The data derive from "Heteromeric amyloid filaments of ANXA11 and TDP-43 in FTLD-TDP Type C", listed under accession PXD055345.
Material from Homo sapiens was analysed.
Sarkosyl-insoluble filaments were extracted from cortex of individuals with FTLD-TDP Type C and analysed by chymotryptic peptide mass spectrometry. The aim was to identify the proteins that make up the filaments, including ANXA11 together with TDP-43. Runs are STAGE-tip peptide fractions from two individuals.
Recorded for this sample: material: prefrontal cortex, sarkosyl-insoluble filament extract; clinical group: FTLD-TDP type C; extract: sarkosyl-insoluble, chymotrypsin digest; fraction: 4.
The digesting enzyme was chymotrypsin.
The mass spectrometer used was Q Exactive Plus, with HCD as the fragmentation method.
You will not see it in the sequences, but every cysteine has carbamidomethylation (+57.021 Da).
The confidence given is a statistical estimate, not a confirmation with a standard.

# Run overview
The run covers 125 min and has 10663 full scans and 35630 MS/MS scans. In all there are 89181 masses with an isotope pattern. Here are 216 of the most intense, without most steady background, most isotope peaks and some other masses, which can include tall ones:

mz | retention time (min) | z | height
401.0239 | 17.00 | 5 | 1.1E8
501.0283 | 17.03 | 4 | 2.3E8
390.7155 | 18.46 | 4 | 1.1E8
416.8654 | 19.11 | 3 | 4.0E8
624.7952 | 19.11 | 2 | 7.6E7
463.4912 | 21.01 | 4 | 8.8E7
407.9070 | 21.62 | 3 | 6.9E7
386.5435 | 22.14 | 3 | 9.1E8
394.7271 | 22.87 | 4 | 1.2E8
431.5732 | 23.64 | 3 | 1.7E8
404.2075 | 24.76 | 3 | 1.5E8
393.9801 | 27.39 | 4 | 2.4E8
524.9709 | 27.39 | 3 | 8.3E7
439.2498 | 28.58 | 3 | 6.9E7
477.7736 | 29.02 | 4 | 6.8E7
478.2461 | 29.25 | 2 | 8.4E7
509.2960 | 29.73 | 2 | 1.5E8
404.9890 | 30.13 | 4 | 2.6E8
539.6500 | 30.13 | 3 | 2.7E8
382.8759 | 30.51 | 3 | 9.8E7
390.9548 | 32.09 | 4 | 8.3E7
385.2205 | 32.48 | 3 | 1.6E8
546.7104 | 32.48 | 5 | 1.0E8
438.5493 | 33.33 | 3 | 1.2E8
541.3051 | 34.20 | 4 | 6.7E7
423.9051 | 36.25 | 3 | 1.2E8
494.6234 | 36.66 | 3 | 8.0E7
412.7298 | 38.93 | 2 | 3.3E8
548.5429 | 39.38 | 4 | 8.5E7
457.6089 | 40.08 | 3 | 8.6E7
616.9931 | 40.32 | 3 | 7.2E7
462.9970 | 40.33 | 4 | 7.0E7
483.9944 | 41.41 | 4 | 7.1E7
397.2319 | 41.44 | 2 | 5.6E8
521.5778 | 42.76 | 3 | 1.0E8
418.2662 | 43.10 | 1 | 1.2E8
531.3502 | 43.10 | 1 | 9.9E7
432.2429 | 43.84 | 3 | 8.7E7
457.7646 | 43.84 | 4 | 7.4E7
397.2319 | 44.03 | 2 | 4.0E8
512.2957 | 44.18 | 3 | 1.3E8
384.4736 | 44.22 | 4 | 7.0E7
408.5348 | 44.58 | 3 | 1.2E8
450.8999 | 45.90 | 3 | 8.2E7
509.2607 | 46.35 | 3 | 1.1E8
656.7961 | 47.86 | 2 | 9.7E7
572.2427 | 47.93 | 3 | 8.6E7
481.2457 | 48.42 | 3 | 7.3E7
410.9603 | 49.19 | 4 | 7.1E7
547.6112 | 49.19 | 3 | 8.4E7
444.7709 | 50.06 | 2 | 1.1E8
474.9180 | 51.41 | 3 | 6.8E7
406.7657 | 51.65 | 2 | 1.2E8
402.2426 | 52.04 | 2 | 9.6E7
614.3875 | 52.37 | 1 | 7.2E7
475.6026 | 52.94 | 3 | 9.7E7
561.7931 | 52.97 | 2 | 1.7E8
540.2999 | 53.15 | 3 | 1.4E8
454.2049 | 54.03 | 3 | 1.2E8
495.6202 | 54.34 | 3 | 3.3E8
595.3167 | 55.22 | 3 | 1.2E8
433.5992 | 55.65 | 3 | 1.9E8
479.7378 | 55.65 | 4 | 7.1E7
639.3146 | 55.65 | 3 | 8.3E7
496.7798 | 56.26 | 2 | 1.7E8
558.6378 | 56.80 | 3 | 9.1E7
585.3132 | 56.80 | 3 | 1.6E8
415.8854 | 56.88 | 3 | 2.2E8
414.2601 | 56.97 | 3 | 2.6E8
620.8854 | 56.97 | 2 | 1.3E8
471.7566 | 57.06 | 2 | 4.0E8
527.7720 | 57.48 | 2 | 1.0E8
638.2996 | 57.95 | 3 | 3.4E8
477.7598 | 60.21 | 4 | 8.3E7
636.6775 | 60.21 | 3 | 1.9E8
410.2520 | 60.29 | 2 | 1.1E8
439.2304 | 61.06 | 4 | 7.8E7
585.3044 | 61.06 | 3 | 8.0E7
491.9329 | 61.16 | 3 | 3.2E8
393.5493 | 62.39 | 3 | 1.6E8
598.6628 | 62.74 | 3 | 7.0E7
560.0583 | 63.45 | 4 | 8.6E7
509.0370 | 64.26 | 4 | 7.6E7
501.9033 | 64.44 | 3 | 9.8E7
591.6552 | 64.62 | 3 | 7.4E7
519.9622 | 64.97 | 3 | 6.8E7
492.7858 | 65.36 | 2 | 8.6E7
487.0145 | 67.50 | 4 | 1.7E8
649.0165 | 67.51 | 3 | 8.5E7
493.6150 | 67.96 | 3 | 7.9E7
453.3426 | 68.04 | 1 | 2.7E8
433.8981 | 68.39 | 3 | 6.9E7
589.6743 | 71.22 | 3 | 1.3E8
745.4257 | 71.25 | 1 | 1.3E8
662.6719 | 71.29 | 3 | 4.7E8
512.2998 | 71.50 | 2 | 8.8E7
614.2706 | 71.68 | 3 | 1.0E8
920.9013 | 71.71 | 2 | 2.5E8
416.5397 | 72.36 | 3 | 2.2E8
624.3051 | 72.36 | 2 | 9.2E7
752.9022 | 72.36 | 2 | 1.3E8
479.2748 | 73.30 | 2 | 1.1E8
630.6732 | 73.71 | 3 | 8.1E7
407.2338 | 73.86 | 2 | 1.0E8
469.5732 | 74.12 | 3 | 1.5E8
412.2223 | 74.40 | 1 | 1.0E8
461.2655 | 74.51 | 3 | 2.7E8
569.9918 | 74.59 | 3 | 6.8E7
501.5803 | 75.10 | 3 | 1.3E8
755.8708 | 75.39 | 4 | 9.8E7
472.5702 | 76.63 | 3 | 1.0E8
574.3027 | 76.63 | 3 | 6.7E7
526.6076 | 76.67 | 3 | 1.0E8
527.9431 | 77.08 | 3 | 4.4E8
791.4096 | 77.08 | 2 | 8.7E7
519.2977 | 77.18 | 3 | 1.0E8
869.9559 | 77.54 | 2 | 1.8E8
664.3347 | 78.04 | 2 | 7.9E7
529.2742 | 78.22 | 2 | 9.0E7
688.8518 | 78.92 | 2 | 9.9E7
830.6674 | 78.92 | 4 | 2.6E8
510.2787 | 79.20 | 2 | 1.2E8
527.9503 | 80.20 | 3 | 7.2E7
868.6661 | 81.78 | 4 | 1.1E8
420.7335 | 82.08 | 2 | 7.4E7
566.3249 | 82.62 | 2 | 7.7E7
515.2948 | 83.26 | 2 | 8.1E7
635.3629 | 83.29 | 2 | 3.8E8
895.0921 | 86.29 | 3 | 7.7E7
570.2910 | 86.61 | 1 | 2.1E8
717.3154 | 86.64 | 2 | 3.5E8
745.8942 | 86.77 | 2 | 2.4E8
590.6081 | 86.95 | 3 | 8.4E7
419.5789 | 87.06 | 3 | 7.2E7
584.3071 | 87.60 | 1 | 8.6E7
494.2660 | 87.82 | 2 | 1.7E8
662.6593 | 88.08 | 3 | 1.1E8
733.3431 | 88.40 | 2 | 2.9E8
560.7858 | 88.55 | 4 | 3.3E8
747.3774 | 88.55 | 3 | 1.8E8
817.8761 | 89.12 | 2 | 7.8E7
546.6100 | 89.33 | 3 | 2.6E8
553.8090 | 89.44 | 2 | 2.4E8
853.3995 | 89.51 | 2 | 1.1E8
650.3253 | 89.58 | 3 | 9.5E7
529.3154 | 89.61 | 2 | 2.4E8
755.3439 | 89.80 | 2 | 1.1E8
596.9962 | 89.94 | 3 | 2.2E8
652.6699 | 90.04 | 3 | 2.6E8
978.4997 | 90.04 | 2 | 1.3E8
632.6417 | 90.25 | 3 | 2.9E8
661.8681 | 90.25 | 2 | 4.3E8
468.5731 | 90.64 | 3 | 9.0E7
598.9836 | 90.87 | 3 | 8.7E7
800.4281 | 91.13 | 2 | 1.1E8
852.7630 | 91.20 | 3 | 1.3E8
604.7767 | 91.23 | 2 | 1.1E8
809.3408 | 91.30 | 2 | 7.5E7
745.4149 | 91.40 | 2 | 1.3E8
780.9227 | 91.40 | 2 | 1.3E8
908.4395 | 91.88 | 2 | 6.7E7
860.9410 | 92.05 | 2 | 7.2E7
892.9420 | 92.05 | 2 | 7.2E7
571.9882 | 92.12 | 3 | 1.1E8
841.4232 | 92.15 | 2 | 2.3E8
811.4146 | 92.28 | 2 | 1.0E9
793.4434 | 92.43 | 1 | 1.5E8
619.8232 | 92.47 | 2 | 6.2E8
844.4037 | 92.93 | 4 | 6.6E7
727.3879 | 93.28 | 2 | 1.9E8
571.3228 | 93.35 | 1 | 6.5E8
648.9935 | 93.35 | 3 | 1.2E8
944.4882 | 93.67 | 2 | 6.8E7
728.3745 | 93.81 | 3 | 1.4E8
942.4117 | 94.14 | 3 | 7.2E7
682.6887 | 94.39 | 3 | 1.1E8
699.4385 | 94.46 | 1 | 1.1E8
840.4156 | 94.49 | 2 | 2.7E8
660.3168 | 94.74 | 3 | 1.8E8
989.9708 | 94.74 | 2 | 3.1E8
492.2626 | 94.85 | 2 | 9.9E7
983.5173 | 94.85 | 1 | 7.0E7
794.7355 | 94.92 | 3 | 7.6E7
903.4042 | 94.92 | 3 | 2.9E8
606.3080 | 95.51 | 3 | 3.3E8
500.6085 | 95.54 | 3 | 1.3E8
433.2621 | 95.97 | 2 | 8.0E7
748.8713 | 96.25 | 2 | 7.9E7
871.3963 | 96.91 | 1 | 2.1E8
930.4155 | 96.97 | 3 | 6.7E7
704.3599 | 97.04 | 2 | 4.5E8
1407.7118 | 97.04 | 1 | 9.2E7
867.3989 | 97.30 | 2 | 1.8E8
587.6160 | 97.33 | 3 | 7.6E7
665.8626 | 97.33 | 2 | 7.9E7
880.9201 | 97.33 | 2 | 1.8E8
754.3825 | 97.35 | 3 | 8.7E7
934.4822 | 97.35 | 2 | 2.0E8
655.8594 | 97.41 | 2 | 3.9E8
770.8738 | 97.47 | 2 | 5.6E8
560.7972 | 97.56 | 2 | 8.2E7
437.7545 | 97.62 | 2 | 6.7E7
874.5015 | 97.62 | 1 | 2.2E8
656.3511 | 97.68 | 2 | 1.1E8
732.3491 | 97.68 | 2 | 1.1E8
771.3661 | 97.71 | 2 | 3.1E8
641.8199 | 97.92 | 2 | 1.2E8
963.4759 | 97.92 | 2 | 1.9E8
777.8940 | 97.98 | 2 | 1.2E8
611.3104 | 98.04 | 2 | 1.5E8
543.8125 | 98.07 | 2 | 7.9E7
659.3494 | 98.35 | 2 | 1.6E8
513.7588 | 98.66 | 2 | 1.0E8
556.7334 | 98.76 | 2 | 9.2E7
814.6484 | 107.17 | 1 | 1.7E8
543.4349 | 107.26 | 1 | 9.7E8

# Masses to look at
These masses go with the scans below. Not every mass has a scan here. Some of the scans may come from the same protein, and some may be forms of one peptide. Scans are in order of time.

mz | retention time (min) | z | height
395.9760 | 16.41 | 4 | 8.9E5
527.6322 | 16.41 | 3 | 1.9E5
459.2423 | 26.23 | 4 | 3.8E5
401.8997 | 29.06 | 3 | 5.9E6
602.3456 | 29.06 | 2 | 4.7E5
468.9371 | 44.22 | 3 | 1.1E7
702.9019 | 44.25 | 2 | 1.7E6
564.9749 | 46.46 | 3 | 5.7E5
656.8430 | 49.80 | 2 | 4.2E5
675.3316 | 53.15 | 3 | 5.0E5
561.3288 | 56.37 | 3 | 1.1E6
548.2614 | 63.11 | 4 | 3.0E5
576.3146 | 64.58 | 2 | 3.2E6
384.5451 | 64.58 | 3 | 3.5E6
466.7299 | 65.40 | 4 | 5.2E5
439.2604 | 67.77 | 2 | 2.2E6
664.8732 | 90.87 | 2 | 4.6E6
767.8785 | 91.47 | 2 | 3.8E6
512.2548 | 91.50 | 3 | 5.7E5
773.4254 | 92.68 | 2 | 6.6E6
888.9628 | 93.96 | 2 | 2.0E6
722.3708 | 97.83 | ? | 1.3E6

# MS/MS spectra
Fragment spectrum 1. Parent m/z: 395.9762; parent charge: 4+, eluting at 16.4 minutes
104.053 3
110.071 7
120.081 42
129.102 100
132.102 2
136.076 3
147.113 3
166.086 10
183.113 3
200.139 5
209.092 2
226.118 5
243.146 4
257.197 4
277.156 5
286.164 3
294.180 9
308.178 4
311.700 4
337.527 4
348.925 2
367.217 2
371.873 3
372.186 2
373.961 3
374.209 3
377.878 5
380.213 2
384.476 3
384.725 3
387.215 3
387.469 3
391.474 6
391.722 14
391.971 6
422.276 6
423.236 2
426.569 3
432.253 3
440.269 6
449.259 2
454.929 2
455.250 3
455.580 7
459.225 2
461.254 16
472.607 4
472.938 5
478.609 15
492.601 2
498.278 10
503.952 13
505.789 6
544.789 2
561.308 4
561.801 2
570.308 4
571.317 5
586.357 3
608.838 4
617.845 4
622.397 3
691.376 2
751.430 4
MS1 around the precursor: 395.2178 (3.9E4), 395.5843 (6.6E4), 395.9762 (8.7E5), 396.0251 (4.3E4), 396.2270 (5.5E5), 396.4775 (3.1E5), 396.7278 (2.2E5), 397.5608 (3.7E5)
Assignment: AKNKEMKESIKKF
Match confidence: 99%
Fragment assignments:
104.053 3 imm. M
110.071 7 none
120.081 42 imm. F
129.102 100 none
132.102 2 none
136.076 3 none
147.113 3 none
166.086 10 y_1
183.113 3 b_2-NH3
200.139 5 b_2
209.092 2 none
226.118 5 none
243.146 4 internal-KN
257.197 4 internal-KK
277.156 5 y_2-NH3
286.164 3 b_5(2+)
294.180 9 y_2
308.178 4 none
311.700 4 y_5(2+)
337.527 4 y_8(3+)
348.925 2 none
367.217 2 y_6-H2O(2+)
371.873 3 none
372.186 2 internal-NKE
373.961 3 none
374.209 3 none
377.878 5 none
380.213 2 none
384.476 3 none
384.725 3 none
387.215 3 none
387.469 3 none
391.474 6 prec-H2O(4+)
391.722 14 prec-NH3(4+)
391.971 6 prec-NH3(4+) 13C
422.276 6 y_3
423.236 2 y_10(3+)
426.569 3 none
432.253 3 none
440.269 6 y_7(2+)
449.259 2 none
454.929 2 none
455.250 3 none
455.580 7 none
459.225 2 none
461.254 16 y_11(3+)
472.607 4 b_12(3+)
472.938 5 b_12(3+) 13C
478.609 15 none
492.601 2 none
498.278 10 none
503.952 13 y_12(3+)
505.789 6 y_8(2+)
544.789 2 none
561.308 4 y_9-H2O(2+)
561.801 2 y_9-NH3(2+)
570.308 4 y_9(2+)
571.317 5 b_5
586.357 3 none
608.838 4 none
617.845 4 none
622.397 3 y_5
691.376 2 y_11(2+)
751.430 4 y_6

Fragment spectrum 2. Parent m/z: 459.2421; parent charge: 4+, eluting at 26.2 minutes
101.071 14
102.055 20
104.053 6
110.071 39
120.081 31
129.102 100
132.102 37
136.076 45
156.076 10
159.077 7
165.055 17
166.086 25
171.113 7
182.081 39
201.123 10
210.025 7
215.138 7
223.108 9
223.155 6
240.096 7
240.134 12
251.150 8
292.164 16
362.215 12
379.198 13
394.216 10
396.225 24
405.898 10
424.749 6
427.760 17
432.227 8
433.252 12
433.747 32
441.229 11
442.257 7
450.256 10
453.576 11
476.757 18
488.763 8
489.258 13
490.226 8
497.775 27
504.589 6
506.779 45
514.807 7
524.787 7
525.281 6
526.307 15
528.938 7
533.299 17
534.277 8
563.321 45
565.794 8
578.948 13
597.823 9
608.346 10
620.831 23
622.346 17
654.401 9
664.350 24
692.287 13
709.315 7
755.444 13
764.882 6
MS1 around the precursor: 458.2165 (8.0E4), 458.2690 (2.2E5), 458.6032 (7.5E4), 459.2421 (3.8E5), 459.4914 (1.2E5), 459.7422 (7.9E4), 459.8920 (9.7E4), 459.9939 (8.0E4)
Assignment: KYSQSDLEQTKTRHL
Match confidence: 99%
Fragment assignments:
101.071 14 imm. Q
102.055 20 imm. E
104.053 6 none
110.071 39 imm. H
120.081 31 none
129.102 100 none
132.102 37 y_1
136.076 45 imm. Y
156.076 10 none
159.077 7 none
165.055 17 none
166.086 25 none
171.113 7 none
182.081 39 none
201.123 10 none
210.025 7 none
215.138 7 none
223.108 9 none
223.155 6 none
240.096 7 none
240.134 12 none
251.150 8 y_2-H2O
292.164 16 b_2
362.215 12 none
379.198 13 b_3
394.216 10 none
396.225 24 none
405.898 10 none
424.749 6 none
427.760 17 none
432.227 8 none
433.252 12 y_7-H2O(2+)
433.747 32 y_7-NH3(2+)
441.229 11 none
442.257 7 y_7(2+)
450.256 10 none
453.576 11 none
476.757 18 none
488.763 8 none
489.258 13 none
490.226 8 b_4-NH3
497.775 27 y_8-H2O(2+)
504.589 6 none
506.779 45 y_8(2+)
514.807 7 none
524.787 7 none
525.281 6 none
526.307 15 y_4
528.938 7 none
533.299 17 none
534.277 8 none
563.321 45 y_9(2+)
565.794 8 none
578.948 13 none
597.823 9 none
608.346 10 none
620.831 23 y_10(2+)
622.346 17 none
654.401 9 y_5
664.350 24 y_11(2+)
692.287 13 b_6-NH3
709.315 7 b_6
755.444 13 y_6
764.882 6 none

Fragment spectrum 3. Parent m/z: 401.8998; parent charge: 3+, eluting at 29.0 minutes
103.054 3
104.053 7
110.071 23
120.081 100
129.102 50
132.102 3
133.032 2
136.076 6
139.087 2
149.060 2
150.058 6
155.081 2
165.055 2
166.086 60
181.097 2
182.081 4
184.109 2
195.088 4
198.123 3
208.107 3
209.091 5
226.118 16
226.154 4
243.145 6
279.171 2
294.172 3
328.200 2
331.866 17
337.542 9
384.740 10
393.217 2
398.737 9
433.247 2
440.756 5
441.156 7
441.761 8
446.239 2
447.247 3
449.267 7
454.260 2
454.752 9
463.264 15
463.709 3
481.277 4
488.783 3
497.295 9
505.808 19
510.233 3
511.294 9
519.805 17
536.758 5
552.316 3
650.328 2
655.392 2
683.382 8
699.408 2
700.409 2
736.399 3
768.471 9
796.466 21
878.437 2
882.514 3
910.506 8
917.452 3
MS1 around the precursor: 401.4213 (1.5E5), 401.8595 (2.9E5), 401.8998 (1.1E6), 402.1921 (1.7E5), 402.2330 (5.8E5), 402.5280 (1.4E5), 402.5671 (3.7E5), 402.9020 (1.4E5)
Assignment: KNPKERTALF
Match confidence: 90%
Fragment assignments:
103.054 3 none
104.053 7 none
110.071 23 none
120.081 100 imm. F
129.102 50 none
132.102 3 none
133.032 2 none
136.076 6 none
139.087 2 none
149.060 2 none
150.058 6 none
155.081 2 none
165.055 2 none
166.086 60 y_1
181.097 2 none
182.081 4 none
184.109 2 none
195.088 4 none
198.123 3 none
208.107 3 none
209.091 5 none
226.118 16 b_2-NH3
226.154 4 internal-PK
243.145 6 b_2
279.171 2 y_2
294.172 3 none
328.200 2 none
331.866 17 none
337.542 9 none
384.740 10 none
393.217 2 none
398.737 9 none
433.247 2 y_4-H2O
440.756 5 none
441.156 7 none
441.761 8 none
446.239 2 none
447.247 3 none
449.267 7 none
454.260 2 b_8-H2O(2+)
454.752 9 b_8-NH3(2+)
463.264 15 b_8(2+)
463.709 3 none
481.277 4 y_8(2+)
488.783 3 none
497.295 9 none
505.808 19 none
510.233 3 none
511.294 9 b_9-NH3(2+)
519.805 17 b_9(2+)
536.758 5 none
552.316 3 none
650.328 2 none
655.392 2 none
683.382 8 internal-PKERTA
699.408 2 none
700.409 2 none
736.399 3 y_6
768.471 9 none
796.466 21 none
878.437 2 none
882.514 3 none
910.506 8 none
917.452 3 none

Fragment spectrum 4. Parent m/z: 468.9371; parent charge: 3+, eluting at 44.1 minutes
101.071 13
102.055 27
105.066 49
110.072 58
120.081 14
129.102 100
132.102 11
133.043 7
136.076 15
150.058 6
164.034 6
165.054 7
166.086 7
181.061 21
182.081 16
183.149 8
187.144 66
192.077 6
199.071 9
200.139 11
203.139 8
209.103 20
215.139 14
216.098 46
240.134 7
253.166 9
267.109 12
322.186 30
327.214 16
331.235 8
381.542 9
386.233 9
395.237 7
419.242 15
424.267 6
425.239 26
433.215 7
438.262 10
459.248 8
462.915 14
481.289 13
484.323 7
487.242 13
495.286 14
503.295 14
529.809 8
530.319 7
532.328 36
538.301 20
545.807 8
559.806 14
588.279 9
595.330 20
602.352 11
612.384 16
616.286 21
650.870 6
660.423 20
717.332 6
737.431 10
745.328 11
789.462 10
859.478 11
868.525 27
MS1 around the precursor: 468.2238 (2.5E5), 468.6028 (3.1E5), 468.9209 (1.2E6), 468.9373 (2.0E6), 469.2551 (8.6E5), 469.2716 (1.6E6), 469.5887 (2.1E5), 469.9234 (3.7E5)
Assignment: SQLAHPIQQAKAL
Match confidence: 99%
Fragment assignments:
101.071 13 imm. Q
102.055 27 none
105.066 49 none
110.072 58 imm. H
120.081 14 none
129.102 100 none
132.102 11 y_1
133.043 7 none
136.076 15 none
150.058 6 none
164.034 6 none
165.054 7 none
166.086 7 none
181.061 21 none
182.081 16 none
183.149 8 none
187.144 66 none
192.077 6 none
199.071 9 b_2-NH3
200.139 11 none
203.139 8 y_2
209.103 20 none
215.139 14 none
216.098 46 b_2
240.134 7 none
253.166 9 none
267.109 12 none
322.186 30 none
327.214 16 none
331.235 8 y_3
381.542 9 none
386.233 9 none
395.237 7 none
419.242 15 none
424.267 6 none
425.239 26 none
433.215 7 none
438.262 10 none
459.248 8 none
462.915 14 none
481.289 13 none
484.323 7 none
487.242 13 none
495.286 14 none
503.295 14 y_9(2+)
529.809 8 none
530.319 7 none
532.328 36 none
538.301 20 none
545.807 8 none
559.806 14 none
588.279 9 none
595.330 20 none
602.352 11 none
612.384 16 none
616.286 21 none
650.870 6 y_12-NH3(2+)
660.423 20 none
717.332 6 none
737.431 10 none
745.328 11 none
789.462 10 none
859.478 11 none
868.525 27 y_8

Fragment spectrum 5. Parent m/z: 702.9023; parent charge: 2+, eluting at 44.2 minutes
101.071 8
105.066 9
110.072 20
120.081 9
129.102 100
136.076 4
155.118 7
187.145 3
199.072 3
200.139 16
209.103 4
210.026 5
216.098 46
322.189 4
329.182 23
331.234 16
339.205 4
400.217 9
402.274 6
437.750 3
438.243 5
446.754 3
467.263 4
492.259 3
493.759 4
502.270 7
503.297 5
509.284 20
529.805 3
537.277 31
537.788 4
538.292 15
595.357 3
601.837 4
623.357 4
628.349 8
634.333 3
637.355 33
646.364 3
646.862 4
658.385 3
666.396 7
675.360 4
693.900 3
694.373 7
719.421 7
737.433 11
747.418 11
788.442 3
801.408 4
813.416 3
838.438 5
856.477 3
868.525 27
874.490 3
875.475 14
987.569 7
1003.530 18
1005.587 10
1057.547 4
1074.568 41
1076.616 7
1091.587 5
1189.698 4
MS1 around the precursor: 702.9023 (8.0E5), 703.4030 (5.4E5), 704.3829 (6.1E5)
Same neutral mass as scan 4, in a different charge state and at about the same time. Shared peaks include scan 4's b_2, y_3, y_8 and y_9(2+).
Assignment: SQLAHPIQQAKAL
Match confidence: 99%
Fragment assignments:
101.071 8 imm. Q
105.066 9 none
110.072 20 imm. H
120.081 9 none
129.102 100 none
136.076 4 none
155.118 7 none
187.145 3 none
199.072 3 b_2-NH3
200.139 16 internal-AK
209.103 4 internal-AH
210.026 5 none
216.098 46 b_2
322.189 4 internal-LAH
329.182 23 b_3
331.234 16 y_3
339.205 4 internal-PIQ
400.217 9 b_4
402.274 6 y_4
437.750 3 none
438.243 5 b_8(2+)
446.754 3 none
467.263 4 internal-PIQQ
492.259 3 none
493.759 4 b_9-NH3(2+)
502.270 7 b_9(2+)
503.297 5 y_9(2+)
509.284 20 a_5
529.805 3 none
537.277 31 b_5
537.788 4 b_10(2+)
538.292 15 none
595.357 3 y_11(2+)
601.837 4 b_11(2+)
623.357 4 none
628.349 8 b_12-H2O(2+)
634.333 3 b_6
637.355 33 b_12(2+)
646.364 3 none
646.862 4 none
658.385 3 y_6
666.396 7 internal-PIQQAK
675.360 4 none
693.900 3 prec-H2O(2+)
694.373 7 none
719.421 7 a_7
737.433 11 none
747.418 11 b_7
788.442 3 none
801.408 4 none
813.416 3 none
838.438 5 none
856.477 3 none
868.525 27 y_8
874.490 3 none
875.475 14 b_8
987.569 7 none
1003.530 18 b_9
1005.587 10 y_9
1057.547 4 b_10-NH3
1074.568 41 b_10
1076.616 7 y_10
1091.587 5 none
1189.698 4 y_11

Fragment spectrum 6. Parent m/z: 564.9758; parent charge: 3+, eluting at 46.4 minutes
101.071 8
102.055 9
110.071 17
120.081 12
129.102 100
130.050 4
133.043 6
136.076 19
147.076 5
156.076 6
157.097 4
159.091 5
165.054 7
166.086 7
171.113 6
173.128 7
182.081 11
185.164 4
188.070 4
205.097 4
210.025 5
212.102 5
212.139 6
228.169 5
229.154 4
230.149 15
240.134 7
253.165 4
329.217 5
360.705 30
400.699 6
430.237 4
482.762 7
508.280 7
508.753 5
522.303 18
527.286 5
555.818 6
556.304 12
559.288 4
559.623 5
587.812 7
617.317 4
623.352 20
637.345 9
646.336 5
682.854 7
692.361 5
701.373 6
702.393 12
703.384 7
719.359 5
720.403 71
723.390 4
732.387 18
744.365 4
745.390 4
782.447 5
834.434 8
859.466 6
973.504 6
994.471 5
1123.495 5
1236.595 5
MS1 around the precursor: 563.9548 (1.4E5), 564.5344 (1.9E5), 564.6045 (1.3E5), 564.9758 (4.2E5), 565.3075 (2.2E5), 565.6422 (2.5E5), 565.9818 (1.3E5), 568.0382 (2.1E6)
Assignment: TKVKLECNPTARIY
Match confidence: 99%
Fragment assignments:
101.071 8 none
102.055 9 imm. E
110.071 17 none
120.081 12 none
129.102 100 none
130.050 4 none
133.043 6 imm. C(cam)
136.076 19 imm. Y
147.076 5 none
156.076 6 none
157.097 4 none
159.091 5 none
165.054 7 none
166.086 7 none
171.113 6 none
173.128 7 none
182.081 11 y_1
185.164 4 none
188.070 4 none
205.097 4 none
210.025 5 none
212.102 5 internal-NP
212.139 6 b_2-H2O
228.169 5 internal-KV
229.154 4 none
230.149 15 b_2
240.134 7 none
253.165 4 none
329.217 5 b_3
360.705 30 y_6(2+)
400.699 6 none
430.237 4 b_7(2+)
482.762 7 none
508.280 7 none
508.753 5 none
522.303 18 y_4
527.286 5 none
555.818 6 none
556.304 12 none
559.288 4 none
559.623 5 none
587.812 7 none
617.317 4 none
623.352 20 y_5
637.345 9 none
646.336 5 none
682.854 7 y_11(2+)
692.361 5 none
701.373 6 none
702.393 12 y_6-H2O
703.384 7 y_6-NH3
719.359 5 none
720.403 71 y_6
723.390 4 y_12-H2O(2+)
732.387 18 y_12(2+)
744.365 4 none
745.390 4 none
782.447 5 none
834.434 8 y_7
859.466 6 b_7
973.504 6 b_8
994.471 5 y_8
1123.495 5 none
1236.595 5 y_10

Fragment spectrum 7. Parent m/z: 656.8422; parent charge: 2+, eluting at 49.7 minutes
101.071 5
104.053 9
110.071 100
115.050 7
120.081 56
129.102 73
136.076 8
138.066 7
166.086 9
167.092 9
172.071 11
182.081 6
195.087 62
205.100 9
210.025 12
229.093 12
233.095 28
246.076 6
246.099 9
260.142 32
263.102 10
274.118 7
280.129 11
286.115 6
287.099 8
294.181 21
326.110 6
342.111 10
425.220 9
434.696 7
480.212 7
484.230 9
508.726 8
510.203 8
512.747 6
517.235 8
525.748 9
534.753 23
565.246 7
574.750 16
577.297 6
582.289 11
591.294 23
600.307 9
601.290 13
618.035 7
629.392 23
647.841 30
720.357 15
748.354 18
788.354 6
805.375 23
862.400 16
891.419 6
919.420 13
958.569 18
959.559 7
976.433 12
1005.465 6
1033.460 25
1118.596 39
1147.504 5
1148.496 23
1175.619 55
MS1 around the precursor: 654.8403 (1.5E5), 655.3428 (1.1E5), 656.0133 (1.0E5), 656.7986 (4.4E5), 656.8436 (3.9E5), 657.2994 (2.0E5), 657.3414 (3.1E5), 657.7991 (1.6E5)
Assignment: HGCGSVNRVTIL
Match confidence: 99%
Fragment assignments:
101.071 5 none
104.053 9 none
110.071 100 imm. H
115.050 7 none
120.081 56 none
129.102 73 none
136.076 8 none
138.066 7 none
166.086 9 none
167.092 9 a_2
172.071 11 none
182.081 6 none
195.087 62 b_2
205.100 9 none
210.025 12 none
229.093 12 none
233.095 28 none
246.076 6 none
246.099 9 none
260.142 32 none
263.102 10 none
274.118 7 none
280.129 11 none
286.115 6 none
287.099 8 none
294.181 21 none
326.110 6 none
342.111 10 none
425.220 9 none
434.696 7 b_8(2+)
480.212 7 none
484.230 9 b_9(2+)
508.726 8 none
510.203 8 none
512.747 6 none
517.235 8 none
525.748 9 b_10-H2O(2+)
534.753 23 b_10(2+)
565.246 7 none
574.750 16 none
577.297 6 none
582.289 11 b_11-H2O(2+)
591.294 23 b_11(2+)
600.307 9 none
601.290 13 none
618.035 7 none
629.392 23 none
647.841 30 prec-H2O(2+)
720.357 15 none
748.354 18 none
788.354 6 none
805.375 23 none
862.400 16 none
891.419 6 none
919.420 13 none
958.569 18 y_9
959.559 7 none
976.433 12 none
1005.465 6 none
1033.460 25 none
1118.596 39 y_10
1147.504 5 none
1148.496 23 none
1175.619 55 y_11

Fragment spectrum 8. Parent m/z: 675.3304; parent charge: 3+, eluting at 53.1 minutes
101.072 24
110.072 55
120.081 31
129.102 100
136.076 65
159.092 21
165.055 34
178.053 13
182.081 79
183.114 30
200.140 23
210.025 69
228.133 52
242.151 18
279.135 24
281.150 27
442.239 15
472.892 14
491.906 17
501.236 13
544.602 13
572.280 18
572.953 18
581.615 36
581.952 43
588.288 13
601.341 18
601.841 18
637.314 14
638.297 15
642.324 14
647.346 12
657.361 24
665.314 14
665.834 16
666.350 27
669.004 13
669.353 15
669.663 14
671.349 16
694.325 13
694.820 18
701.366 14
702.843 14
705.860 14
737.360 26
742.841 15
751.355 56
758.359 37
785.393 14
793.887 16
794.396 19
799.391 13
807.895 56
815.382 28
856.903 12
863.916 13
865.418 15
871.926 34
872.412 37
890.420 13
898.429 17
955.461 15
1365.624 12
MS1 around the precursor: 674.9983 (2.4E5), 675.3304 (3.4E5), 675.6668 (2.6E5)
Assignment: INWKEHANDQQHIQVY at M+1
Match confidence: 90%
Fragment assignments:
101.072 24 imm. Q
110.072 55 imm. H
120.081 31 none
129.102 100 none
136.076 65 imm. Y
159.092 21 imm. W
165.055 34 none
178.053 13 none
182.081 79 y_1
183.114 30 none
200.140 23 a_2
210.025 69 none
228.133 52 b_2
242.151 18 none
279.135 24 none
281.150 27 y_2
442.239 15 none
472.892 14 none
491.906 17 none
501.236 13 none
544.602 13 none
572.280 18 none
572.953 18 none
581.615 36 none
581.952 43 none
588.288 13 none
601.341 18 none
601.841 18 none
637.314 14 none
638.297 15 none
642.324 14 y_5-NH3
647.346 12 none
657.361 24 none
665.314 14 none
665.834 16 none
666.350 27 none
669.004 13 prec-H2O(3+)
669.353 15 none
669.663 14 none
671.349 16 b_5
694.325 13 none
694.820 18 none
701.366 14 none
702.843 14 none
705.860 14 none
737.360 26 none
742.841 15 b_12-NH3(2+)
751.355 56 b_12(2+)
758.359 37 none
785.393 14 none
793.887 16 none
794.396 19 none
799.391 13 b_13-NH3(2+)
807.895 56 b_13(2+)
815.382 28 none
856.903 12 none
863.916 13 none
865.418 15 none
871.926 34 b_14(2+)
872.412 37 none
890.420 13 none
898.429 17 y_14(2+)
955.461 15 y_15(2+)
1365.624 12 none

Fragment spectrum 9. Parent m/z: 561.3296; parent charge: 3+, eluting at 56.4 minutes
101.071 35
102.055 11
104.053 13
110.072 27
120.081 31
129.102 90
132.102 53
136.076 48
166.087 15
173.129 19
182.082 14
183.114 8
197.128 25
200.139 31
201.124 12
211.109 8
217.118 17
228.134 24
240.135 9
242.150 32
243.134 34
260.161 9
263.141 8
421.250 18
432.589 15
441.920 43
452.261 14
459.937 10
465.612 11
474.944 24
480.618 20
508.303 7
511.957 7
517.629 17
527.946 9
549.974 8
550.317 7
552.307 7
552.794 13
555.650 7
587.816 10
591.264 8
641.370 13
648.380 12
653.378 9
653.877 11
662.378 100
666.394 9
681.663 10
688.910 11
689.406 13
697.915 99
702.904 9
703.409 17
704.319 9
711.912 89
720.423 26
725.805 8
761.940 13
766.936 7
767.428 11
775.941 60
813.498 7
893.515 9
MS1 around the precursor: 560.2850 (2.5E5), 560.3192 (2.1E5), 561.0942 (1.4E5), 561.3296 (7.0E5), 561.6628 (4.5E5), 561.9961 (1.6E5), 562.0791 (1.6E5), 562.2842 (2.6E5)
Assignment: QRLKDEVVRAQVQL
Match confidence: 90%
Fragment assignments:
101.071 35 a_1
102.055 11 imm. E
104.053 13 none
110.072 27 none
120.081 31 none
129.102 90 none
132.102 53 y_1
136.076 48 none
166.087 15 none
173.129 19 none
182.082 14 none
183.114 8 none
197.128 25 none
200.139 31 none
201.124 12 none
211.109 8 none
217.118 17 none
228.134 24 none
240.135 9 none
242.150 32 y_2-H2O
243.134 34 y_2-NH3
260.161 9 y_2
263.141 8 none
421.250 18 none
432.589 15 none
441.920 43 none
452.261 14 none
459.937 10 none
465.612 11 none
474.944 24 none
480.618 20 none
508.303 7 none
511.957 7 none
517.629 17 none
527.946 9 none
549.974 8 none
550.317 7 none
552.307 7 none
552.794 13 none
555.650 7 prec-NH3(3+)
587.816 10 none
591.264 8 none
641.370 13 b_5
648.380 12 none
653.378 9 b_11-H2O(2+)
653.877 11 b_11-H2O(2+) 13C
662.378 100 b_11(2+)
666.394 9 none
681.663 10 none
688.910 11 none
689.406 13 none
697.915 99 none
702.904 9 b_12-H2O(2+)
703.409 17 none
704.319 9 none
711.912 89 b_12(2+)
720.423 26 none
725.805 8 none
761.940 13 none
766.936 7 b_13-H2O(2+)
767.428 11 b_13-NH3(2+)
775.941 60 b_13(2+)
813.498 7 y_7
893.515 9 none

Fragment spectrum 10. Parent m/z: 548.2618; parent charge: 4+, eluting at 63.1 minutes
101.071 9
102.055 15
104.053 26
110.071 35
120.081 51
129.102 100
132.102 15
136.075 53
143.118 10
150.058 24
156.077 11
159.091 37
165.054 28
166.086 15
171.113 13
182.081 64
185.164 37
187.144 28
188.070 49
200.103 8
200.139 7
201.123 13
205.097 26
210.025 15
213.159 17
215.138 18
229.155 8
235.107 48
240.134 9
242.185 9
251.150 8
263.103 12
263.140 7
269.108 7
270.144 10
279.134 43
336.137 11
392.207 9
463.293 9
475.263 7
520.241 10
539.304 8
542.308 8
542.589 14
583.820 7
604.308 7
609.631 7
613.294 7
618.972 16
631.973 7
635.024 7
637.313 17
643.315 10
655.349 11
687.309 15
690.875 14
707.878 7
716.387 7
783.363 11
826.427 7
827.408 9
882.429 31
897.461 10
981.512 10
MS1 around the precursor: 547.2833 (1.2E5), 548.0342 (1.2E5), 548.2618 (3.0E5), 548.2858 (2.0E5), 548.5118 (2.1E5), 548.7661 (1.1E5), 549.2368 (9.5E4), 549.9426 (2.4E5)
Assignment: DFEKNQLKEDQDKVHMW
Match confidence: 90%
Fragment assignments:
101.071 9 imm. Q
102.055 15 imm. E
104.053 26 imm. M
110.071 35 imm. H
120.081 51 imm. F
129.102 100 none
132.102 15 none
136.075 53 none
143.118 10 none
150.058 24 none
156.077 11 none
159.091 37 imm. W
165.054 28 none
166.086 15 none
171.113 13 none
182.081 64 none
185.164 37 none
187.144 28 none
188.070 49 none
200.103 8 none
200.139 7 none
201.123 13 none
205.097 26 y_1
210.025 15 none
213.159 17 none
215.138 18 none
229.155 8 none
235.107 48 a_2
240.134 9 none
242.185 9 none
251.150 8 none
263.103 12 b_2
263.140 7 none
269.108 7 none
270.144 10 none
279.134 43 none
336.137 11 y_2
392.207 9 none
463.293 9 none
475.263 7 none
520.241 10 b_4
539.304 8 none
542.308 8 none
542.589 14 none
583.820 7 none
604.308 7 none
609.631 7 none
613.294 7 none
618.972 16 b_15(3+)
631.973 7 none
635.024 7 none
637.313 17 none
643.315 10 y_15(3+)
655.349 11 none
687.309 15 none
690.875 14 none
707.878 7 none
716.387 7 none
783.363 11 none
826.427 7 none
827.408 9 none
882.429 31 none
897.461 10 none
981.512 10 none

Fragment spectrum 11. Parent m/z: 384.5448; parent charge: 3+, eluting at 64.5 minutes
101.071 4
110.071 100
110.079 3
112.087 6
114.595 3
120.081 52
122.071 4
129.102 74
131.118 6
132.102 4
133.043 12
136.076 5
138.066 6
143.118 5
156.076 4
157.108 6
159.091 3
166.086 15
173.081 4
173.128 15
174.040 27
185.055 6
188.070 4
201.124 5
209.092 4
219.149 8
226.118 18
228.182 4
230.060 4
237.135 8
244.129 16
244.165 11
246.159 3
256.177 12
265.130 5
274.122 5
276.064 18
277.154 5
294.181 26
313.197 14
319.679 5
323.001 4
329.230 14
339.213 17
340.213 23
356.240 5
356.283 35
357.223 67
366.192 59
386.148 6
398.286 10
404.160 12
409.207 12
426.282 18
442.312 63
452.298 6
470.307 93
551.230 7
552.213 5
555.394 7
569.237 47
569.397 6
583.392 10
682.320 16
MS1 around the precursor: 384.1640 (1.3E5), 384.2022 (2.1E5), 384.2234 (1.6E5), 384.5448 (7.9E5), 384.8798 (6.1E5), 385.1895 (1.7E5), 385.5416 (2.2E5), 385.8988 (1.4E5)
Assignment: RVTILCDKF
Match confidence: 99%
Fragment assignments:
101.071 4 none
110.071 100 none
110.079 3 none
112.087 6 imm. R-NH3
114.595 3 none
120.081 52 b_2-NH3(2+)
122.071 4 none
129.102 74 none
131.118 6 none
132.102 4 none
133.043 12 imm. C(cam)
136.076 5 none
138.066 6 none
143.118 5 none
156.076 4 none
157.108 6 none
159.091 3 none
166.086 15 y_1
173.081 4 none
173.128 15 none
174.040 27 none
185.055 6 none
188.070 4 none
201.124 5 none
209.092 4 none
219.149 8 none
226.118 18 none
228.182 4 a_2
230.060 4 none
237.135 8 none
244.129 16 none
244.165 11 none
246.159 3 none
256.177 12 b_2
265.130 5 none
274.122 5 none
276.064 18 none
277.154 5 y_2-NH3
294.181 26 y_2
313.197 14 none
319.679 5 none
323.001 4 none
329.230 14 a_3
339.213 17 b_3-H2O
340.213 23 none
356.240 5 none
356.283 35 none
357.223 67 b_3
366.192 59 none
386.148 6 none
398.286 10 none
404.160 12 internal-CDK
409.207 12 y_3
426.282 18 none
442.312 63 a_4
452.298 6 b_4-H2O
470.307 93 b_4
551.230 7 y_4-H2O
552.213 5 y_4-NH3
555.394 7 a_5
569.237 47 y_4
569.397 6 none
583.392 10 b_5
682.320 16 y_5

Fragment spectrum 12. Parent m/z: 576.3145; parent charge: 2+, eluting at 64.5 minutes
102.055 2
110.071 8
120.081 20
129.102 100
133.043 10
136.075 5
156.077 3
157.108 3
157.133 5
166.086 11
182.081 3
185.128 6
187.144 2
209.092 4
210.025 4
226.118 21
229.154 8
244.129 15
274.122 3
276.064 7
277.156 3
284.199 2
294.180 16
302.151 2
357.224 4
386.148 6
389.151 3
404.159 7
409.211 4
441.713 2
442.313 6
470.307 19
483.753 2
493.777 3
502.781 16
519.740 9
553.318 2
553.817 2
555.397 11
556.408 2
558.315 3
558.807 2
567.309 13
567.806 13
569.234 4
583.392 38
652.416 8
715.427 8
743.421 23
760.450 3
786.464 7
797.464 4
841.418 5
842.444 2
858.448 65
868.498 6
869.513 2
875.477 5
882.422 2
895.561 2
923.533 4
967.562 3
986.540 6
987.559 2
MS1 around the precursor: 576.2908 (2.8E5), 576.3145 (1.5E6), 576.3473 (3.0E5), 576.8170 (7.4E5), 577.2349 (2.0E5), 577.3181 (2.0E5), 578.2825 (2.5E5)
Same neutral mass as scan 11, in a different charge state and at about the same time. Shared peaks include scan 11's b_3, b_4, b_5, y_1, y_2, y_3 and y_4.
Assignment: RVTILCDKF
Match confidence: 99%
Fragment assignments:
102.055 2 none
110.071 8 none
120.081 20 imm. F
129.102 100 none
133.043 10 imm. C(cam)
136.075 5 none
156.077 3 none
157.108 3 none
157.133 5 none
166.086 11 y_1
182.081 3 none
185.128 6 none
187.144 2 none
209.092 4 none
210.025 4 none
226.118 21 none
229.154 8 none
244.129 15 internal-DK
274.122 3 internal-LC
276.064 7 internal-CD
277.156 3 y_2-NH3
284.199 2 none
294.180 16 y_2
302.151 2 none
357.224 4 b_3
386.148 6 none
389.151 3 none
404.159 7 internal-CDK
409.211 4 y_3
441.713 2 none
442.313 6 a_4
470.307 19 b_4
483.753 2 none
493.777 3 b_8(2+)
502.781 16 none
519.740 9 none
553.318 2 none
553.817 2 none
555.397 11 a_5
556.408 2 none
558.315 3 none
558.807 2 none
567.309 13 prec-H2O(2+)
567.806 13 prec-NH3(2+)
569.234 4 y_4
583.392 38 b_5
652.416 8 none
715.427 8 a_6
743.421 23 b_6
760.450 3 none
786.464 7 none
797.464 4 none
841.418 5 b_7-NH3
842.444 2 none
858.448 65 b_7
868.498 6 none
869.513 2 none
875.477 5 none
882.422 2 none
895.561 2 none
923.533 4 none
967.562 3 none
986.540 6 b_8
987.559 2 none

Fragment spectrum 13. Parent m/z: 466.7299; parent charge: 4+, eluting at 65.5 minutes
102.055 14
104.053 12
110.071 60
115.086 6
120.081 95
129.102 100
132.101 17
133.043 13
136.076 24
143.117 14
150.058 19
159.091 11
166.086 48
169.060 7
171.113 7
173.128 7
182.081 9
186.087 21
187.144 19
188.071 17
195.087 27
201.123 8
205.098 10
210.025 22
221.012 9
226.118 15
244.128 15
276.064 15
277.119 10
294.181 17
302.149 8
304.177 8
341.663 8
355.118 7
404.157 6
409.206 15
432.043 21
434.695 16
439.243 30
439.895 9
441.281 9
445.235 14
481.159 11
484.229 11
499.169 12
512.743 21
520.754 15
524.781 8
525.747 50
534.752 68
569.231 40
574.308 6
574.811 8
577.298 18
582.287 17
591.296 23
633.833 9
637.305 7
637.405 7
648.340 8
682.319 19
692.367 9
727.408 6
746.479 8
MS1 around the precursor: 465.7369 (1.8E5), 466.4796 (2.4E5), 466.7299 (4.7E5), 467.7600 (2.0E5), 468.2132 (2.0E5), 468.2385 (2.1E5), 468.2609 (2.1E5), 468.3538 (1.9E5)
Assignment: HGCGSVNRVTILCDKF at M+1
Match confidence: 99%
Fragment assignments:
102.055 14 none
104.053 12 none
110.071 60 imm. H
115.086 6 none
120.081 95 imm. F
129.102 100 none
132.101 17 none
133.043 13 imm. C(cam)
136.076 24 none
143.117 14 none
150.058 19 none
159.091 11 none
166.086 48 y_1
169.060 7 b_3-H2O(2+)
171.113 7 none
173.128 7 internal-VT-CO
182.081 9 none
186.087 21 none
187.144 19 none
188.071 17 none
195.087 27 b_2
201.123 8 internal-VT
205.098 10 none
210.025 22 none
221.012 9 none
226.118 15 none
244.128 15 internal-DK
276.064 15 internal-CD
277.119 10 none
294.181 17 y_2
302.149 8 none
304.177 8 none
341.663 8 y_5(2+)
355.118 7 b_3
404.157 6 internal-CDK
409.206 15 y_3
432.043 21 none
434.695 16 b_8(2+)
439.243 30 none
439.895 9 none
441.281 9 none
445.235 14 none
481.159 11 b_5-H2O
484.229 11 b_9(2+)
499.169 12 b_5
512.743 21 none
520.754 15 none
524.781 8 none
525.747 50 b_10-H2O(2+)
534.752 68 b_10(2+)
569.231 40 y_4
574.308 6 none
574.811 8 none
577.298 18 none
582.287 17 b_11-H2O(2+)
591.296 23 b_11(2+)
633.833 9 none
637.305 7 none
637.405 7 none
648.340 8 none
682.319 19 y_5
692.367 9 none
727.408 6 none
746.479 8 none

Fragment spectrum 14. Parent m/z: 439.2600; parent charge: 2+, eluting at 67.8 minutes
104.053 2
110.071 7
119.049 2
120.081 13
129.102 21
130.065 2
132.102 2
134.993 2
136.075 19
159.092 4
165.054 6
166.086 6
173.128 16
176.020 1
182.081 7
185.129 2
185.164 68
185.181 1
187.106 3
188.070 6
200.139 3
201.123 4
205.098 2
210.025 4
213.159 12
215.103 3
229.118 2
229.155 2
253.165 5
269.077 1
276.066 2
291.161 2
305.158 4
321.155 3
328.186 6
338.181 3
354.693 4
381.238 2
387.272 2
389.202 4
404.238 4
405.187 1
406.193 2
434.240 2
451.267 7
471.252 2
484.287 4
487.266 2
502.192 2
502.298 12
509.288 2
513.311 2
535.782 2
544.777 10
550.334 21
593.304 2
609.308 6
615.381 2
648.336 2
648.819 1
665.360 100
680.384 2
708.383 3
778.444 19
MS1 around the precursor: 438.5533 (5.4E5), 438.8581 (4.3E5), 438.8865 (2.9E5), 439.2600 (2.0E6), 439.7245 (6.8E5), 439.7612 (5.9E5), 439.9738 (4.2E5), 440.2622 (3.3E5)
Assignment: VIDVIRY
Match confidence: 95%
Fragment assignments:
104.053 2 none
110.071 7 none
119.049 2 none
120.081 13 none
129.102 21 none
130.065 2 none
132.102 2 none
134.993 2 none
136.075 19 imm. Y
159.092 4 none
165.054 6 none
166.086 6 none
173.128 16 none
176.020 1 none
182.081 7 y_1
185.129 2 none
185.164 68 a_2
185.181 1 none
187.106 3 internal-DV-CO
188.070 6 none
200.139 3 none
201.123 4 internal-ID-CO
205.098 2 none
210.025 4 none
213.159 12 b_2
215.103 3 internal-DV
229.118 2 internal-ID
229.155 2 none
253.165 5 none
269.077 1 none
276.066 2 none
291.161 2 none
305.158 4 none
321.155 3 y_2-NH3
328.186 6 b_3
338.181 3 y_2
354.693 4 none
381.238 2 none
387.272 2 none
389.202 4 none
404.238 4 none
405.187 1 none
406.193 2 none
434.240 2 y_3-NH3
451.267 7 y_3
471.252 2 none
484.287 4 internal-DVIR
487.266 2 none
502.192 2 none
502.298 12 none
509.288 2 none
513.311 2 none
535.782 2 none
544.777 10 none
550.334 21 y_4
593.304 2 none
609.308 6 none
615.381 2 none
648.336 2 y_5-NH3
648.819 1 none
665.360 100 y_5
680.384 2 none
708.383 3 none
778.444 19 y_6

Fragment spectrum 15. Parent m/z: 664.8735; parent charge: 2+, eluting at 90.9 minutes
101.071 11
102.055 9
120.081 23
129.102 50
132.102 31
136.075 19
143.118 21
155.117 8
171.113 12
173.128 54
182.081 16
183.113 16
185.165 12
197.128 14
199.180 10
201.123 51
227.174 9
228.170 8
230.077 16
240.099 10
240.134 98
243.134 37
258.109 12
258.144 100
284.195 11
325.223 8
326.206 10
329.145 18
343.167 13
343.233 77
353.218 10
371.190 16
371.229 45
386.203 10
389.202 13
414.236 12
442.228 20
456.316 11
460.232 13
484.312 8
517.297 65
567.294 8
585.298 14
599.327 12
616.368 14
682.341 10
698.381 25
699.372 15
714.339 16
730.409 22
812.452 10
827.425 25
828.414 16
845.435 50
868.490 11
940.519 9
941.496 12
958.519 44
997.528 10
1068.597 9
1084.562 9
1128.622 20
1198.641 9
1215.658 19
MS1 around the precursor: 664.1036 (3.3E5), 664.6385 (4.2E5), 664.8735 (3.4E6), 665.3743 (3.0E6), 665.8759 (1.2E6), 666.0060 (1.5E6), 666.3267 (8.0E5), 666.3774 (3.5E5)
Assignment: LSGLLDNVKQEL
Match confidence: 99%
Fragment assignments:
101.071 11 imm. Q
102.055 9 imm. E
120.081 23 none
129.102 50 none
132.102 31 y_1
136.075 19 none
143.118 21 internal-GL-CO
155.117 8 none
171.113 12 internal-GL
173.128 54 a_2
182.081 16 none
183.113 16 b_2-H2O
185.165 12 none
197.128 14 none
199.180 10 internal-LL-CO
201.123 51 b_2
227.174 9 internal-LL
228.170 8 internal-VK
230.077 16 internal-DN
240.099 10 internal-QE-H2O
240.134 98 b_3-H2O
243.134 37 y_2-H2O
258.109 12 internal-QE
258.144 100 b_3
284.195 11 internal-GLL
325.223 8 none
326.206 10 none
329.145 18 internal-DNV
343.167 13 none
343.233 77 a_4
353.218 10 b_4-H2O
371.190 16 y_3-H2O
371.229 45 b_4
386.203 10 internal-KQE
389.202 13 y_3
414.236 12 none
442.228 20 internal-LDNV
456.316 11 a_5
460.232 13 none
484.312 8 b_5
517.297 65 y_4
567.294 8 none
585.298 14 none
599.327 12 b_11(2+)
616.368 14 y_5
682.341 10 none
698.381 25 none
699.372 15 none
714.339 16 none
730.409 22 y_6
812.452 10 b_8
827.425 25 y_7-H2O
828.414 16 y_7-NH3
845.435 50 y_7
868.490 11 none
940.519 9 none
941.496 12 y_8-NH3
958.519 44 y_8
997.528 10 none
1068.597 9 b_10
1084.562 9 none
1128.622 20 y_10
1198.641 9 none
1215.658 19 y_11

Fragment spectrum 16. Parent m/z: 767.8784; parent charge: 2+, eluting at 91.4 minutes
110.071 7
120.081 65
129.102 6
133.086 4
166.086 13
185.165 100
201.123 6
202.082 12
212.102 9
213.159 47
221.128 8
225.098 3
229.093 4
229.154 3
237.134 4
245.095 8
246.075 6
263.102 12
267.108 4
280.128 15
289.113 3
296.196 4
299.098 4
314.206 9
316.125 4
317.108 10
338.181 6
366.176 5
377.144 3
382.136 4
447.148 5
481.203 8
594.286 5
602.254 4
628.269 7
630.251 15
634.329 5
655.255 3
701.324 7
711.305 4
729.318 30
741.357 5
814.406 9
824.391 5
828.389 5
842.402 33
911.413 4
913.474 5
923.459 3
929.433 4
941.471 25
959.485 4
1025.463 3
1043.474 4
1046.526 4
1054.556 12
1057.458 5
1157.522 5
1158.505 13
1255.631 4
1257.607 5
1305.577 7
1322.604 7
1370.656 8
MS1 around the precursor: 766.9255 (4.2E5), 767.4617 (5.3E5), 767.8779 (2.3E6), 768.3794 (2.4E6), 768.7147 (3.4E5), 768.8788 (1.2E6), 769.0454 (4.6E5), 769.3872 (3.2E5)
Assignment: IVTFDEHVISNNF
Match confidence: 99%
Fragment assignments:
110.071 7 imm. H
120.081 65 imm. F
129.102 6 none
133.086 4 none
166.086 13 y_1
185.165 100 a_2
201.123 6 internal-VT
202.082 12 internal-SN
212.102 9 none
213.159 47 b_2
221.128 8 none
225.098 3 none
229.093 4 internal-NN
229.154 3 none
237.134 4 internal-HV
245.095 8 none
246.075 6 none
263.102 12 y_2-NH3
267.108 4 internal-EH
280.128 15 y_2
289.113 3 none
296.196 4 b_3-H2O
299.098 4 none
314.206 9 b_3
316.125 4 internal-SNN
317.108 10 none
338.181 6 none
366.176 5 internal-EHV
377.144 3 y_3-NH3
382.136 4 internal-DEH
447.148 5 none
481.203 8 y_4
594.286 5 y_5
602.254 4 none
628.269 7 none
630.251 15 none
634.329 5 none
655.255 3 none
701.324 7 none
711.305 4 none
729.318 30 none
741.357 5 none
814.406 9 a_7
824.391 5 b_7-H2O
828.389 5 none
842.402 33 b_7
911.413 4 none
913.474 5 a_8
923.459 3 b_8-H2O
929.433 4 none
941.471 25 b_8
959.485 4 none
1025.463 3 none
1043.474 4 none
1046.526 4 none
1054.556 12 b_9
1057.458 5 y_9-NH3
1157.522 5 none
1158.505 13 none
1255.631 4 b_11
1257.607 5 none
1305.577 7 y_11-NH3
1322.604 7 y_11
1370.656 8 none

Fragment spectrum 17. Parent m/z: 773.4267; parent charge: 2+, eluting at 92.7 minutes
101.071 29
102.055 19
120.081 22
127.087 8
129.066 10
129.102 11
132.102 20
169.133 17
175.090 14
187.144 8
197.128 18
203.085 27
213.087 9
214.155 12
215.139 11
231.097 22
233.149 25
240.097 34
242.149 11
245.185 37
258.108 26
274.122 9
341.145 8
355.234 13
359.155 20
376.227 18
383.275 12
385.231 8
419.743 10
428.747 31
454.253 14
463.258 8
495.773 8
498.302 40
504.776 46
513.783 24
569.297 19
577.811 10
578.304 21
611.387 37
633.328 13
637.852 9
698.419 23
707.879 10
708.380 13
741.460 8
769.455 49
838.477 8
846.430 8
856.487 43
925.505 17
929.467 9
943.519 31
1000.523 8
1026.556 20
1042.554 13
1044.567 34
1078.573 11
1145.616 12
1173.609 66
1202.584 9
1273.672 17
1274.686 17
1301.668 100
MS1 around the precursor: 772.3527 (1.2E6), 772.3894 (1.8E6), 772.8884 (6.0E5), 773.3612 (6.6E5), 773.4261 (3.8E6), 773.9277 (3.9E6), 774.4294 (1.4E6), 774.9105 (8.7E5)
Assignment: RLLDISASSTEQIL
Match confidence: 99%
Fragment assignments:
101.071 29 imm. Q
102.055 19 imm. E
120.081 22 none
127.087 8 none
129.066 10 none
129.102 11 none
132.102 20 y_1
169.133 17 none
175.090 14 none
187.144 8 none
197.128 18 none
203.085 27 none
213.087 9 internal-TE-H2O
214.155 12 internal-QI-CO
215.139 11 none
231.097 22 internal-TE
233.149 25 none
240.097 34 internal-EQ-H2O
242.149 11 internal-QI
245.185 37 y_2
258.108 26 internal-EQ
274.122 9 none
341.145 8 internal-TEQ-H2O
355.234 13 y_3-H2O
359.155 20 internal-TEQ
376.227 18 b_7-H2O(2+)
383.275 12 b_3
385.231 8 b_7(2+)
419.743 10 b_8-H2O(2+)
428.747 31 b_8(2+)
454.253 14 none
463.258 8 b_9-H2O(2+)
495.773 8 none
498.302 40 b_4
504.776 46 none
513.783 24 b_10-H2O(2+)
569.297 19 none
577.811 10 none
578.304 21 b_11-H2O(2+)
611.387 37 b_5
633.328 13 none
637.852 9 none
698.419 23 b_6
707.879 10 b_13(2+)
708.380 13 b_13(2+) 13C
741.460 8 a_7
769.455 49 b_7
838.477 8 b_8-H2O
846.430 8 none
856.487 43 b_8
925.505 17 b_9-H2O
929.467 9 none
943.519 31 b_9
1000.523 8 none
1026.556 20 b_10-H2O
1042.554 13 none
1044.567 34 b_10
1078.573 11 none
1145.616 12 a_11
1173.609 66 b_11
1202.584 9 none
1273.672 17 a_12
1274.686 17 a_12 13C
1301.668 100 b_12

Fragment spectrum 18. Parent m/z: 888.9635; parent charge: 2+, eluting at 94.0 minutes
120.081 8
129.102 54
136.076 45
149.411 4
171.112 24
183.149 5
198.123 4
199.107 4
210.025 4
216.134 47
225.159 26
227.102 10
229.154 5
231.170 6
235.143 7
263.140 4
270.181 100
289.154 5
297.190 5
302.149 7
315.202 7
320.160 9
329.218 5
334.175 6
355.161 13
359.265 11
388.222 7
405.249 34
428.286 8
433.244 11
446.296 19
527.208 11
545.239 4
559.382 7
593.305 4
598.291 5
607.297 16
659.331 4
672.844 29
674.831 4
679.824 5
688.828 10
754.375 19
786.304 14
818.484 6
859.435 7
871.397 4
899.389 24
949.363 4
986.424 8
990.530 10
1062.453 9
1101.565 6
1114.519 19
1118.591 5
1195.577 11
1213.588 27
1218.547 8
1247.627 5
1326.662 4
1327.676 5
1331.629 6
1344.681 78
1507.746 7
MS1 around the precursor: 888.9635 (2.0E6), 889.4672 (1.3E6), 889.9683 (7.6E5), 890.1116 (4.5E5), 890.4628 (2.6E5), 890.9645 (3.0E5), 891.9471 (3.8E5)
Assignment: IGVYPEQGDCVISKVL
Match confidence: 99%
Fragment assignments:
120.081 8 none
129.102 54 none
136.076 45 imm. Y
149.411 4 none
171.112 24 b_2
183.149 5 none
198.123 4 internal-SK-H2O
199.107 4 internal-PE-CO
210.025 4 none
216.134 47 internal-SK
225.159 26 none
227.102 10 internal-PE
229.154 5 none
231.170 6 y_2
235.143 7 internal-VY-CO
263.140 4 internal-VY
270.181 100 b_3
289.154 5 none
297.190 5 internal-SKV-H2O
302.149 7 none
315.202 7 internal-SKV
320.160 9 internal-GVY
329.218 5 internal-ISK
334.175 6 none
355.161 13 internal-PEQ
359.265 11 y_3
388.222 7 none
405.249 34 a_4
428.286 8 y_4-H2O
433.244 11 b_4
446.296 19 y_4
527.208 11 internal-PEQGD
545.239 4 none
559.382 7 y_5
593.305 4 none
598.291 5 none
607.297 16 none
659.331 4 none
672.844 29 y_12(2+)
674.831 4 none
679.824 5 none
688.828 10 none
754.375 19 y_13(2+)
786.304 14 none
818.484 6 y_7
859.435 7 none
871.397 4 none
899.389 24 none
949.363 4 none
986.424 8 none
990.530 10 y_9
1062.453 9 none
1101.565 6 y_10-NH3
1114.519 19 none
1118.591 5 y_10
1195.577 11 none
1213.588 27 none
1218.547 8 b_11
1247.627 5 y_11
1326.662 4 y_12-H2O
1327.676 5 y_12-H2O 13C
1331.629 6 b_12
1344.681 78 y_12
1507.746 7 y_13

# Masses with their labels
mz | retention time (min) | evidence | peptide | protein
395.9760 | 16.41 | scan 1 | AKNKEMKESIKKF | TIMM44
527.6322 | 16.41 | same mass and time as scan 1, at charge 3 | AKNKEMKESIKKF | TIMM44
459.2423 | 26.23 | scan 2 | KYSQSDLEQTKTRHL | SMC1A
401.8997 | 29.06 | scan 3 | KNPKERTALF | SMC1A
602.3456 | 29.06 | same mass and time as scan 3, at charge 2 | KNPKERTALF | SMC1A
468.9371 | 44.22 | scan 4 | SQLAHPIQQAKAL | TIMM44
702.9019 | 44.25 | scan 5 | SQLAHPIQQAKAL | TIMM44
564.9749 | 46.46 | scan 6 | TKVKLECNPTARIY | RAP1GAP
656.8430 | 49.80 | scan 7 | HGCGSVNRVTIL | PABPN1 (or a close relative)
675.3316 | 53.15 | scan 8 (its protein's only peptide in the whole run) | INWKEHANDQQHIQVY at M+1 | TEX10 (rests on one peptide)
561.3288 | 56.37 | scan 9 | QRLKDEVVRAQVQL | SMC1A
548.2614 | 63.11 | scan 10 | DFEKNQLKEDQDKVHMW | SMC1A
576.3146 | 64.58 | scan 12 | RVTILCDKF | PABPN1 (or a close relative)
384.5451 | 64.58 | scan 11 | RVTILCDKF | PABPN1 (or a close relative)
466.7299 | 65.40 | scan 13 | HGCGSVNRVTILCDKF at M+1 | PABPN1 (or a close relative)
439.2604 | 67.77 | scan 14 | VIDVIRY | SMC1A
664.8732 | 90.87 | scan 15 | LSGLLDNVKQEL | TIMM44
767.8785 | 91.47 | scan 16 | IVTFDEHVISNNF | RAP1GAP
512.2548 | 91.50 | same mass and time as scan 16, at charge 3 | IVTFDEHVISNNF | RAP1GAP
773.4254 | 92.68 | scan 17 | RLLDISASSTEQIL | TIMM44
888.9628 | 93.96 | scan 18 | IGVYPEQGDCVISKVL | SMC1A
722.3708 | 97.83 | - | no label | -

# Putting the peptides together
- Scans 1, 4, 5, 15 and 17: 4 peptides of Mitochondrial import inner membrane translocase subunit TIM44 (TIMM44, O43615). These scans cover residues 60-84, 349-361 and 439-452 of its 452 residues.
- Scans 2, 3, 9, 10, 14 and 18: 6 peptides of Structural maintenance of chromosomes protein 1A (SMC1A, Q14683). These scans cover residues 146-155, 210-223, 594-600, 713-727, 822-838 and 1201-1216 of its 1233 residues.
- Scans 6 and 16: 2 peptides of Rap1 GTPase-activating protein 1 (RAP1GAP, P47736). These scans cover residues 77-90 and 181-193 of its 663 residues.
- Scans 7, 11, 12 and 13: 3 peptides of Polyadenylate-binding protein 2 (PABPN1, Q86U42). These scans cover residues 193-208 of its 306 residues. Each could also come from a close relative.